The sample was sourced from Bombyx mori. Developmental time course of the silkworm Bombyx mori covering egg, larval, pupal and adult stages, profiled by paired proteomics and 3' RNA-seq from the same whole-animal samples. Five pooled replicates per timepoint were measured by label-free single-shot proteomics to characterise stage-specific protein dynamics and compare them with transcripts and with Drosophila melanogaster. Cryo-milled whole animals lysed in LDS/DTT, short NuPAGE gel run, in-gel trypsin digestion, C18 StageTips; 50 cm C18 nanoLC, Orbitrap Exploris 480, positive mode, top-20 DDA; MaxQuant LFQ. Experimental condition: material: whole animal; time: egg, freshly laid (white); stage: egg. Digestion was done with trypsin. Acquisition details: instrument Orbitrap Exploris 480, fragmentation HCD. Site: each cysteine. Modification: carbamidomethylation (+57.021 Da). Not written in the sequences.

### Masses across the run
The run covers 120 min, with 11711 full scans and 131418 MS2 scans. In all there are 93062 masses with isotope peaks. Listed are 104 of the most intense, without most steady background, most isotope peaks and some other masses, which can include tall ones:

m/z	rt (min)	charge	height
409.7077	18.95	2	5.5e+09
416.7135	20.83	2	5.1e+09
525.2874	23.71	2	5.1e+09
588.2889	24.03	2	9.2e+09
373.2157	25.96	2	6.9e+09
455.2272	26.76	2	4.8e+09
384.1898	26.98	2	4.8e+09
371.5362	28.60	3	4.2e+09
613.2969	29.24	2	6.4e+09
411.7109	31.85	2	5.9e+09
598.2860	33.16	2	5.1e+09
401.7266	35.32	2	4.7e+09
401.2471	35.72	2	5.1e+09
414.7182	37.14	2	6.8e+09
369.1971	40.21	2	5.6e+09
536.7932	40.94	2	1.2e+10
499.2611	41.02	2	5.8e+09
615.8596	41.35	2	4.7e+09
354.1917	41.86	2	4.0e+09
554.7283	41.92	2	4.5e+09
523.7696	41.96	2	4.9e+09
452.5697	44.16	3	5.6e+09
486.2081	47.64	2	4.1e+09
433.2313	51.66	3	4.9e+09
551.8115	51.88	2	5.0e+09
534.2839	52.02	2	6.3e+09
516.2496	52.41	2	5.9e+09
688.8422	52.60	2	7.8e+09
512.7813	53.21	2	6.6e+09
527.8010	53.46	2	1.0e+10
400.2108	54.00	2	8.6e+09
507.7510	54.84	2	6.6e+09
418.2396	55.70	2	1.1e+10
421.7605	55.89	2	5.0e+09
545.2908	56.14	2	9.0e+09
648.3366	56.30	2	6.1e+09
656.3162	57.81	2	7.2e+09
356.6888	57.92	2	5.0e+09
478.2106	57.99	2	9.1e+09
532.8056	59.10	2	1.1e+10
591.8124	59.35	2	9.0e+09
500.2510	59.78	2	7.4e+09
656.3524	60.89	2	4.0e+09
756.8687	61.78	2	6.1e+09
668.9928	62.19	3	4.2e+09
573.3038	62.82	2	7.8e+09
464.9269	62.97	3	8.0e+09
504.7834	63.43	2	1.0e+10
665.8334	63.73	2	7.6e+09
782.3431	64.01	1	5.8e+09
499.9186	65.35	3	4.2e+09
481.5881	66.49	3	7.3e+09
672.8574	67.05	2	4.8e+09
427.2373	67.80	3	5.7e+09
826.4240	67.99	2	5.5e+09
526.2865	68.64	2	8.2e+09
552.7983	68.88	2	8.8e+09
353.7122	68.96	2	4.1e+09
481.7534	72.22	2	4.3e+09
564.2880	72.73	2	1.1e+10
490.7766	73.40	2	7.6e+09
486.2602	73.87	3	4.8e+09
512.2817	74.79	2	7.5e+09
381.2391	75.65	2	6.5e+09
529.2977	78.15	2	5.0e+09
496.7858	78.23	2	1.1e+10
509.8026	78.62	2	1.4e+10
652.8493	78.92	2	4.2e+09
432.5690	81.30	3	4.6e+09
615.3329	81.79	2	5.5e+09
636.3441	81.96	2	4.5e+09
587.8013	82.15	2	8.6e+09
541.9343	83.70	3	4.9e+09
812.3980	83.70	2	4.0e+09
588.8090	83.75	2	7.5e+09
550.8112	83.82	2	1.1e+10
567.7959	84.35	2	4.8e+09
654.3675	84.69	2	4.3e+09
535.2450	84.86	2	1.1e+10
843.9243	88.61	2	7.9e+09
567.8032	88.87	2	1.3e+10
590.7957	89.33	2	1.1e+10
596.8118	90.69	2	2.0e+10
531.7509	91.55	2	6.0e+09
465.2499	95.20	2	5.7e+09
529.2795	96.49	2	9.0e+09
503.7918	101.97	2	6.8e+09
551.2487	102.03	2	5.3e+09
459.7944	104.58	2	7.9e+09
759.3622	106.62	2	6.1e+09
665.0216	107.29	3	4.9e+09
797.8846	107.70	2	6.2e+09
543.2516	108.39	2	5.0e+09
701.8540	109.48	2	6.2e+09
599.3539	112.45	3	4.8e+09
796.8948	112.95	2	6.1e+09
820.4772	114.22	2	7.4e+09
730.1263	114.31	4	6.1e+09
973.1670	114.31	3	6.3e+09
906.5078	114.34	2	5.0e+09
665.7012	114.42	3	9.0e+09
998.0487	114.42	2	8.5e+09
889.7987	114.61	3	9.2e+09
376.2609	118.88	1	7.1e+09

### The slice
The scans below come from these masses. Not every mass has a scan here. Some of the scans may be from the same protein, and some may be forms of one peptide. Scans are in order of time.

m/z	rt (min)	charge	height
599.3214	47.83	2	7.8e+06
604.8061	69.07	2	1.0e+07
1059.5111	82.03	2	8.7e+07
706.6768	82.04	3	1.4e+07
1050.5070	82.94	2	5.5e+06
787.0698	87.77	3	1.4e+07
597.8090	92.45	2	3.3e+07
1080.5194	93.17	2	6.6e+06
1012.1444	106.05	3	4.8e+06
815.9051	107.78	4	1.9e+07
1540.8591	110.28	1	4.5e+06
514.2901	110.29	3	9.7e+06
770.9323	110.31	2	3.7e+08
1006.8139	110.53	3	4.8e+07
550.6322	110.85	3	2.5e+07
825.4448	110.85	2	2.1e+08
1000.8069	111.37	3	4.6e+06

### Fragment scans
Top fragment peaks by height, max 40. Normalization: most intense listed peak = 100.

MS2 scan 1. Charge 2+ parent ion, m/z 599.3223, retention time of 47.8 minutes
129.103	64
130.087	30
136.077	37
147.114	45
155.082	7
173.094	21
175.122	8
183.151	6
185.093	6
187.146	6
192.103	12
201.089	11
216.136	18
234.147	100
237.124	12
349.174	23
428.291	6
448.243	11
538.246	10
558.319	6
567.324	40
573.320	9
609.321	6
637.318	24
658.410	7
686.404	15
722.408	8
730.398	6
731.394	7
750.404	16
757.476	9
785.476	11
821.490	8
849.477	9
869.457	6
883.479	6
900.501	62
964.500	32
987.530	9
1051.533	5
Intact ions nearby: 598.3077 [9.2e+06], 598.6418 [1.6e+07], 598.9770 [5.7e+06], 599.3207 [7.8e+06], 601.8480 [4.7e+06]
Best hit: RFSM(ox)VIVDSK (prob. 99%)
Annotated peaks: 147.11 y1, 234.15 y2, 349.17 y3, 448.24 y4, 538.25 b4, 637.32 b5, 750.40 b6, 849.48 b7, 964.50 b8, 1051.53 b9, 129.10 y1-H2O, 130.09 y1-NH3, 216.14 y2-H2O, 573.32 b5-CH4SO, 686.40 b6-CH4SO, 785.48 b7-CH4SO, 900.50 b8-CH4SO, 987.53 b9-CH4SO, 609.32 a5, 722.41 a6, 567.32 precursor-CH4SO^2

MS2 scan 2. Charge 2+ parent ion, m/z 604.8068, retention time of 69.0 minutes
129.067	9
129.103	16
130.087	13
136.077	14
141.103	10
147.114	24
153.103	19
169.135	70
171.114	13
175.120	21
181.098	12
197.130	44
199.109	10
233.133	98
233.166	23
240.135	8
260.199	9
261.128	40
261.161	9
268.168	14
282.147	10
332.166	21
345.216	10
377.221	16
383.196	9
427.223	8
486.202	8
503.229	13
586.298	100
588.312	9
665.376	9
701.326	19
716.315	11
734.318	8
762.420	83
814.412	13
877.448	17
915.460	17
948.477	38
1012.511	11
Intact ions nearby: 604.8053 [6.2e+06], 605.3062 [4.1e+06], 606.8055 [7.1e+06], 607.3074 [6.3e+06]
Best hit: M(ox)LADPSGNFIK (prob. 99%)
Annotated peaks: 147.11 y1, 260.20 y2, 762.42 y7, 877.45 y8, 948.48 y9, 261.13 b2, 332.17 b3, 129.10 y1-H2O, 130.09 y1-NH3, 197.13 b2-CH4SO, 268.17 b3-CH4SO, 383.20 b4-CH4SO, 233.13 a2, 503.23 internal PSGNF

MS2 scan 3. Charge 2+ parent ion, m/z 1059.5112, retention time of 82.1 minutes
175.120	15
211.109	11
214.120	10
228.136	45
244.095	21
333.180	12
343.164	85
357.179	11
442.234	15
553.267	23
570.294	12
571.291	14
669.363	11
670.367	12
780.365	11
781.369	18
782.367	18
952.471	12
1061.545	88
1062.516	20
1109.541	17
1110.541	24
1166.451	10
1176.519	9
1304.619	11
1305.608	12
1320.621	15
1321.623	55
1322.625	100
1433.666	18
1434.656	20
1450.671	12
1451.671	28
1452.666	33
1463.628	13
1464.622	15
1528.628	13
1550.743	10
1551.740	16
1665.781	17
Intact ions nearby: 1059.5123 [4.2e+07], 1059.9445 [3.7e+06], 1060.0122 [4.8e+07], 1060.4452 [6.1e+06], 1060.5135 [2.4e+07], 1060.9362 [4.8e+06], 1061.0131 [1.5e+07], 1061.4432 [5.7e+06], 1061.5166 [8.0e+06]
Best hit: VQDLNVEPDGTGLSCSLADK (prob. 90%)
Annotated peaks: 333.18 y3, 780.37 y7, 1320.62 y13, 228.14 b2, 343.16 b3, 570.29 b5, 669.36 b6, 211.11 b2-NH3, 553.27 b5-NH3, 357.18 internal QDL, 442.23 internal DLNV

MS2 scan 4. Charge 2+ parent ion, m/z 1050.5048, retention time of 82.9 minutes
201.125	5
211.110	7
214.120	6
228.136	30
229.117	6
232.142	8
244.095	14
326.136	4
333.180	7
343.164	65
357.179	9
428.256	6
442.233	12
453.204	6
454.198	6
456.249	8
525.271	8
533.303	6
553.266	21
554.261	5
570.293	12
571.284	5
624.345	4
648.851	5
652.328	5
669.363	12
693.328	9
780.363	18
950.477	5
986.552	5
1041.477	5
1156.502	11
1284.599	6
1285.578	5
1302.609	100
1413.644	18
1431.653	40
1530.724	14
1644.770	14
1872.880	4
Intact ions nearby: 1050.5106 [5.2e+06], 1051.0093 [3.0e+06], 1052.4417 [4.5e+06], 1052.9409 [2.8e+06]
Compared with scan 3, this peptide measures about 18.01 Da lighter. Recurring here: that scan's b2, b3, b5, b6, y3 and y7. Shifted by that mass: that scan's y13 to 1302.61.
Best hit: VQDLNVEPD(-h2o)GTGLSCSLADK (prob. 50%) or VQDLNVEPDGT(-h2o)GLSCSLADK (prob. 35%)
The site of the modification is ambiguous.
Annotated peaks for the first candidate: 333.18 y3, 533.30 y5, 693.33 y6, 780.36 y7, 950.48 y9, 1302.61 y13, 1431.65 y14, 1530.72 y15, 1644.77 y16, 1872.88 y18, 228.14 b2, 343.16 b3, 456.25 b4, 570.29 b5, 669.36 b6, 428.26 y4-H2O, 1284.60 y13-H2O, 1285.58 y13-NH3, 1413.64 y14-H2O, 211.11 b2-NH3, 326.14 b3-NH3, 553.27 b5-NH3, 201.13 internal LS, 214.12 internal NV, 244.10 internal QD, 357.18 internal QDL, 442.23 internal DLNV

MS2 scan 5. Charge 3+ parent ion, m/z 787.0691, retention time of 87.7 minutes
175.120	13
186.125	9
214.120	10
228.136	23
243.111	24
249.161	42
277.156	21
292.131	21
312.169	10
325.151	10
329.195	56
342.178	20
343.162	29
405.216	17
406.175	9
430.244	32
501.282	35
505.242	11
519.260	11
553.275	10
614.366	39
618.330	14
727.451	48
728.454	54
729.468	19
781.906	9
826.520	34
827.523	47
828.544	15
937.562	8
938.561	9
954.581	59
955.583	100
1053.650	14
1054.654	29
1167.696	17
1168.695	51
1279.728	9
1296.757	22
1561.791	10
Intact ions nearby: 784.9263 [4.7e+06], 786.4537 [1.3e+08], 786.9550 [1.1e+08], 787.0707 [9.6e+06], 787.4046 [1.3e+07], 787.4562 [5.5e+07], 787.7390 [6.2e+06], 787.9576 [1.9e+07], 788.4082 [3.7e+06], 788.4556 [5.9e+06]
Relative to scan 3, the neutral mass is about 241.18 Da heavier. The peaks in common include scan 3's b2 and b3. Moved by the same mass: that scan's y13 to 1561.79 (y15 here).
Best hit: VQDLNVEPDGTGLSCSLADKIK (prob. 60%) or none of these (prob. 40%)
Annotated peaks: 1561.79 y15, 228.14 b2, 343.16 b3, 325.15 b3-H2O
Probable co-eluting peptide: IYQNVQVIIATPGR [z=2] - 175.12 y1, 277.16 b2, 329.20 y3, 405.22 b3, 430.24 y4, 501.28 y5, 614.37 y6, 727.45 y7, 826.52 y8

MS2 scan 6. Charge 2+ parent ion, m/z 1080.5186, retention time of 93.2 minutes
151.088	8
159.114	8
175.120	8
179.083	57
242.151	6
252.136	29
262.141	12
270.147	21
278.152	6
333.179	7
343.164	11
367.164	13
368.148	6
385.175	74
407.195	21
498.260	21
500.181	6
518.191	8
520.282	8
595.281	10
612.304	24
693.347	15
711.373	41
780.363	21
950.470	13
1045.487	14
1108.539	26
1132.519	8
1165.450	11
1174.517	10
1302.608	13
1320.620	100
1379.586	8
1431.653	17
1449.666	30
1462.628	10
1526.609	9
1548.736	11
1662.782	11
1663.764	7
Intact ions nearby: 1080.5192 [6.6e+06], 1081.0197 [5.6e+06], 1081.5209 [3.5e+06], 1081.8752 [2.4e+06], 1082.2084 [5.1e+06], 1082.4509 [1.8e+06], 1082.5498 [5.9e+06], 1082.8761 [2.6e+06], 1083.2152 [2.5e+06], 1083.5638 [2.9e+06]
Against scan 3, this peptide measures about 42.01 Da heavier. Shared peaks include that scan's y3, y7 and y13. Moved by the same mass: that scan's b2 to 270.15, b3 to 385.18, b5 to 612.30, b6 to 711.37.
Best hit: (ac)-VQDLNVEPDGTGLSCSLADK (prob. 85%) or none of these (prob. 15%)
Annotated peaks: 262.14 y2, 333.18 y3, 780.36 y7, 950.47 y9, 1108.54 y11, 1320.62 y13, 1449.67 y14, 1548.74 y15, 1662.78 y16, 270.15 b2, 385.18 b3, 498.26 b4, 612.30 b5, 711.37 b6, 1302.61 y13-H2O, 1431.65 y14-H2O, 252.14 b2-H2O, 367.16 b3-H2O, 368.15 b3-NH3, 595.28 b5-NH3, 242.15 a2, 343.16 internal DLN

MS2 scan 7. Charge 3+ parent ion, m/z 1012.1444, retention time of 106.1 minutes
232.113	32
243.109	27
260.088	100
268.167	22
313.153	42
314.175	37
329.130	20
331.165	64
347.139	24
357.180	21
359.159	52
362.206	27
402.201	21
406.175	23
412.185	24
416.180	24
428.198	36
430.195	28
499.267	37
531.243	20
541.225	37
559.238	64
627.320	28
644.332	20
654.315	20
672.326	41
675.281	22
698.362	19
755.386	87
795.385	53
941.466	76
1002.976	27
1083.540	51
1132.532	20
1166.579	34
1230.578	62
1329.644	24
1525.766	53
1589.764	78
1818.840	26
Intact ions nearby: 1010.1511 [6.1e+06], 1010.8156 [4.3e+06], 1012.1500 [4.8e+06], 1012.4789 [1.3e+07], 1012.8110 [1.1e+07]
Best hit: SDGVAEIVCVSVNDPYVM(ox)AAWGAQHNTK (prob. 99%)
Annotated peaks: 362.21 y3, 499.27 y4, 627.32 y5, 698.36 y6, 755.39 y7, 941.47 y8, 1083.54 y10, 1230.58 y11, 1329.64 y12, 1589.76 y14, 795.39 y14^2, 1818.84 y16, 1002.98 y18^2, 1132.53 y20^2, 260.09 b3, 359.16 b4, 430.20 b5, 559.24 b6, 672.33 b7, 1166.58 y11-CH4SO, 1525.77 y14-CH4SO, 412.19 b5-H2O, 541.23 b6-H2O, 654.32 b7-H2O, 331.17 a4, 402.20 a5, 531.24 a6, 644.33 a7, 314.18 internal AEI, 329.13 internal CVS-H2O, 347.14 internal CVS, 357.18 internal GVAE, 416.18 internal SVND

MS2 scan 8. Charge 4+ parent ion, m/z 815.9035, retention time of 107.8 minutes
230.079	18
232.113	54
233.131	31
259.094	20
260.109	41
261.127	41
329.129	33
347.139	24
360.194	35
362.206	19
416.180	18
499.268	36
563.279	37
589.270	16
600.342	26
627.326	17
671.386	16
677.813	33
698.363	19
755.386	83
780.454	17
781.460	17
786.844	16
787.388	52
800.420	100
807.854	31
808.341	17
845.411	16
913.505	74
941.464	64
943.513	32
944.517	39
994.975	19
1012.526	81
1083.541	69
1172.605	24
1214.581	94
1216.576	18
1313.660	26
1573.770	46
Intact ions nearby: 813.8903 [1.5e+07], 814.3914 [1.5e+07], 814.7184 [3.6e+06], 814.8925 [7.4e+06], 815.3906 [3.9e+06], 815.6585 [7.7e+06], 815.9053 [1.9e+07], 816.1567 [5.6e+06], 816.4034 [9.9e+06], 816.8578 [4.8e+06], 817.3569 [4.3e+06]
Best hit: LKSDGVAEIVCVSVNDPYVMAAWGAQHNTK picked at isotope +1 (prob. 75%) or LKSDGVAEIVCVSVN(deam)DPYVMAAWGAQHNTK (prob. 20%)
The extra dalton could be deamidation or an isotope peak.
Annotated peaks for the first candidate: 362.21 y3, 499.27 y4, 627.33 y5, 698.36 y6, 755.39 y7, 941.46 y8, 1083.54 y10, 1214.58 y11, 1313.66 y12, 1573.77 y14, 787.39 y14^2, 994.98 y18^2, 600.34 b6, 800.42 b8, 913.51 b9, 1172.61 b11, 230.08 internal ND, 232.11 internal VC-CO, 233.13 internal PY-CO, 260.11 internal VC, 261.13 internal PY, 329.13 internal CVS-H2O, 347.14 internal CVS, 360.19 internal PYV, 416.18 internal SVND

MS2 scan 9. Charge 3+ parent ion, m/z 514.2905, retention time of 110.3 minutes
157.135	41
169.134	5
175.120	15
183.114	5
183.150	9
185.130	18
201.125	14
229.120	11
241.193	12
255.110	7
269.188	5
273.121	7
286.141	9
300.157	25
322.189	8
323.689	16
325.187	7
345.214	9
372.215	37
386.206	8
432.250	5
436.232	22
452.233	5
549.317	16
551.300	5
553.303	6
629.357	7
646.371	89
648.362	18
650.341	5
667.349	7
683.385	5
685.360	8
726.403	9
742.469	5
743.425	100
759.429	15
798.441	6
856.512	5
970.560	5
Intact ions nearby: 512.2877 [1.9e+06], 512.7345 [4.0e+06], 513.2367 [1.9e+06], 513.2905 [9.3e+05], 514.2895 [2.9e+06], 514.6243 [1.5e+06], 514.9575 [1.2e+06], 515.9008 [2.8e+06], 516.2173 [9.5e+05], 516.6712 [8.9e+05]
Best hit: ALDLGTNLPPLGGFR (prob. 99%)
Annotated peaks: 175.12 y1, 322.19 y2, 436.23 y4, 549.32 y5, 646.37 y6, 323.69 y6^2, 743.43 y7, 372.22 y7^2, 856.51 y8, 970.56 y9, 185.13 b2, 300.16 b3, 685.36 b7, 798.44 b8, 726.40 y7-NH3, 553.30 b6-H2O, 667.35 b7-H2O, 157.14 a2, 201.13 internal LD-CO, 229.12 internal LD, 255.11 internal GTN-H2O, 273.12 internal GTN, 286.14 internal DLG, 325.19 internal NLP, 386.21 internal LGTN

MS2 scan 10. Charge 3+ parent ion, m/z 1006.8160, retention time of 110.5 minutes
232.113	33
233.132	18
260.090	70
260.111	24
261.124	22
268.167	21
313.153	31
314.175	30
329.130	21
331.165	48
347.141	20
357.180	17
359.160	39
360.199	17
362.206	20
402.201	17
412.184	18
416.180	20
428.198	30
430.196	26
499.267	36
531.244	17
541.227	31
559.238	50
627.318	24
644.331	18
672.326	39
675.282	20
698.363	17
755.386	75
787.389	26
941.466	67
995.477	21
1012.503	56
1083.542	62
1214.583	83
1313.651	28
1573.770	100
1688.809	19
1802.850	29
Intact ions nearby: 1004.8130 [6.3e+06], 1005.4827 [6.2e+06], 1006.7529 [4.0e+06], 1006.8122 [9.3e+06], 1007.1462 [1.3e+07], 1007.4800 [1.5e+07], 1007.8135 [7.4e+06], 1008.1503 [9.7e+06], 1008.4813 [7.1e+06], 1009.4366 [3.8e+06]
Relative to scan 7, this peptide measures about 15.99 Da lighter. The peaks in common include scan 7's b6, b7, y3, y4, y6, y7, y8 and y10. Moved by the same mass, divided by the ion's charge: scan 7's y11 to 1214.58, y12 to 1313.65, y14 to 1573.77, y14^2 to 787.39, y16 to 1802.85.
Best hit: SDGVAEIVCVSVNDPYVMAAWGAQHNTK (prob. 99%)
Annotated peaks: 362.21 y3, 499.27 y4, 698.36 y6, 755.39 y7, 941.47 y8, 1012.50 y9, 1083.54 y10, 1214.58 y11, 1313.65 y12, 1573.77 y14, 787.39 y14^2, 1688.81 y15, 1802.85 y16, 260.09 b3, 359.16 b4, 430.20 b5, 559.24 b6, 672.33 b7, 995.48 y9-NH3, 412.18 b5-H2O, 541.23 b6-H2O, 331.17 a4, 402.20 a5, 531.24 a6, 644.33 a7, 233.13 internal PY-CO, 261.12 internal PY, 314.18 internal AEI, 329.13 internal CVS-H2O, 347.14 internal CVS, 357.18 internal GVAE, 416.18 internal SVND

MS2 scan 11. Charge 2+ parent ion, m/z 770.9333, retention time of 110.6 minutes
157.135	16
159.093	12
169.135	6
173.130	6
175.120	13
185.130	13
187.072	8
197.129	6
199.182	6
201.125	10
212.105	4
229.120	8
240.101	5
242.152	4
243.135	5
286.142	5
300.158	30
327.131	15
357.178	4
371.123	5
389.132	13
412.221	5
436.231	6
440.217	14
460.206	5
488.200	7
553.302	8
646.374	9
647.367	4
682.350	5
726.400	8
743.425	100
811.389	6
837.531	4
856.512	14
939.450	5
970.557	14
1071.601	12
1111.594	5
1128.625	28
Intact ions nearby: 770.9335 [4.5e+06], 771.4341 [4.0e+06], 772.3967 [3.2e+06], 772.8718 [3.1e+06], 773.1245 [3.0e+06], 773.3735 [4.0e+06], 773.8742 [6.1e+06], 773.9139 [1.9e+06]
Same neutral mass as scan 9, in a different charge state and at about the same time. The peaks in common include that scan's b2, b3, y1, y4, y6, y7, y8 and y9.
Best hit: ALDLGTNLPPLGGFR (prob. 99%)
Annotated peaks: 175.12 y1, 436.23 y4, 646.37 y6, 743.43 y7, 856.51 y8, 970.56 y9, 1071.60 y10, 1128.63 y11, 185.13 b2, 300.16 b3, 726.40 y7-NH3, 1111.59 y11-NH3, 553.30 b6-H2O, 157.14 a2, 201.13 internal LD-CO, 229.12 internal LD, 286.14 internal DLG

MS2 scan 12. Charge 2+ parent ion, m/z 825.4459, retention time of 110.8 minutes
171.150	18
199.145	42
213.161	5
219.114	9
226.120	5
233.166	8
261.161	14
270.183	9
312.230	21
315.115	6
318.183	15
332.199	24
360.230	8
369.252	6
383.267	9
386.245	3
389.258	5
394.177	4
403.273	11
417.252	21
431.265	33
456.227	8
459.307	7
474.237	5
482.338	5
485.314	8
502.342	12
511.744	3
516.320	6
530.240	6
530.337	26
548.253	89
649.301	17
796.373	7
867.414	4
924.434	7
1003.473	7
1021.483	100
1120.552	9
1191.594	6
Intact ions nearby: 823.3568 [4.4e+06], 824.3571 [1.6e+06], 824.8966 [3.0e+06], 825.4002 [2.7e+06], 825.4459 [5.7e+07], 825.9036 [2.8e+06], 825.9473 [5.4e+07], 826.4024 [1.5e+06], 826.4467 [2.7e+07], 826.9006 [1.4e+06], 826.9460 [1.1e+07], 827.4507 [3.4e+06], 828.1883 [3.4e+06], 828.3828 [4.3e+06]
Best hit: VVLFAVPGAFTPGCSK (prob. 99%)
Annotated peaks: 394.18 y3, 548.25 y5, 649.30 y6, 796.37 y7, 867.41 y8, 924.43 y9, 1021.48 y10, 1120.55 y11, 1191.59 y12, 199.15 b2, 312.23 b3, 530.34 b5, 530.24 y5-H2O, 1003.47 y10-H2O, 171.15 a2, 502.34 a5, 213.16 internal VL, 219.11 internal FA, 226.12 internal PGA, 233.17 internal LF-CO, 261.16 internal LF, 315.12 internal PGC, 318.18 internal FAV, 332.20 internal LFA, 360.23 internal VLF, 431.27 internal VLFA, 474.24 internal PGAFT

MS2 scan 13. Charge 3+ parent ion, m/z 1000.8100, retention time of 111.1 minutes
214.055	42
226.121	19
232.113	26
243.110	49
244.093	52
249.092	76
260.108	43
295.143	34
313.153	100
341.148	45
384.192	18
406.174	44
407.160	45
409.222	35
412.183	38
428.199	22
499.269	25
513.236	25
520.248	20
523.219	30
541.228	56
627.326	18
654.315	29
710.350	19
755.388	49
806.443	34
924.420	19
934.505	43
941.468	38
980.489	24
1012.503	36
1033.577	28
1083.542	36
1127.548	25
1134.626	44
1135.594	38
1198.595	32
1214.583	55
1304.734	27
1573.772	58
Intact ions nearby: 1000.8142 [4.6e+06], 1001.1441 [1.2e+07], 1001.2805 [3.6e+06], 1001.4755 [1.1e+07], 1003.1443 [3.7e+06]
Best hit: SD(-h2o)GVAEIVCVSVNDPYVMAAWGAQHNTK (prob. 25%) or S(-h2o)DGVAEIVCVSVNDPYVMAAWGAQHNTK (prob. 15%) or none of these (prob. 60%)
The site of the modification is ambiguous.
Annotated peaks for the first candidate: 499.27 y4, 627.33 y5, 755.39 y7, 941.47 y8, 1012.50 y9, 1083.54 y10, 1214.58 y11, 1573.77 y14, 341.15 b4, 412.18 b5, 541.23 b6, 654.32 b7, 1198.60 b12, 523.22 b6-H2O, 313.15 a4, 384.19 a5, 513.24 a6

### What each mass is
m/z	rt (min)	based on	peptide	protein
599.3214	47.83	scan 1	RFSM(ox)VIVDSK	Peroxiredoxin-5 (Q1HQ45)
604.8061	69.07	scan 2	M(ox)LADPSGNFIK	Peroxiredoxin-5 (Q1HQ45)
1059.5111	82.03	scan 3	VQDLNVEPDGTGLSCSLADK	Peroxiredoxin-5 (Q1HQ45)
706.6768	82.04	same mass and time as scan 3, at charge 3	VQDLNVEPDGTGLSCSLADK	Peroxiredoxin-5 (Q1HQ45)
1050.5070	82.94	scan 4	VQDLNVEPD(-h2o)GTGLSCSLADK (site uncertain)	Peroxiredoxin-5 (Q1HQ45)
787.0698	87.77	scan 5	VQDLNVEPDGTGLSCSLADKIK (uncertain)	Peroxiredoxin-5 (Q1HQ45), if the peptide is right
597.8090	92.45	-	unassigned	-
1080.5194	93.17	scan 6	(ac)-VQDLNVEPDGTGLSCSLADK	Peroxiredoxin-5 (Q1HQ45)
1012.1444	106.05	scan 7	SDGVAEIVCVSVNDPYVM(ox)AAWGAQHNTK	Peroxiredoxin-5 (Q1HQ45)
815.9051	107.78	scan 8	LKSDGVAEIVCVSVNDPYVMAAWGAQHNTK picked at isotope +1 (uncertain)	Peroxiredoxin-5 (Q1HQ45)
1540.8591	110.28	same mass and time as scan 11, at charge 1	ALDLGTNLPPLGGFR	Peroxiredoxin-5 (Q1HQ45)
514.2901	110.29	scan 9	ALDLGTNLPPLGGFR	Peroxiredoxin-5 (Q1HQ45)
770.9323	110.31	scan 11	ALDLGTNLPPLGGFR	Peroxiredoxin-5 (Q1HQ45)
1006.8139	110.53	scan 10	SDGVAEIVCVSVNDPYVMAAWGAQHNTK	Peroxiredoxin-5 (Q1HQ45)
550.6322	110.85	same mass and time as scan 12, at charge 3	VVLFAVPGAFTPGCSK	Peroxiredoxin-5 (Q1HQ45)
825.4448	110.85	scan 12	VVLFAVPGAFTPGCSK	Peroxiredoxin-5 (Q1HQ45)
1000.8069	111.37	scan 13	SD(-h2o)GVAEIVCVSVNDPYVMAAWGAQHNTK (only a guess)	Peroxiredoxin-5 (Q1HQ45), if the peptide is right

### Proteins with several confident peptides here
- Scans 1, 2, 3, 4, 6, 7, 8, 9, 10, 11 and 12: 7 peptides of Peroxiredoxin-5 (732921, Q1HQ45). These scans cover residues 65-80, 93-122, 127-152 and 155-184 of its 188 residues. Scans 5 and 13 may belong here too.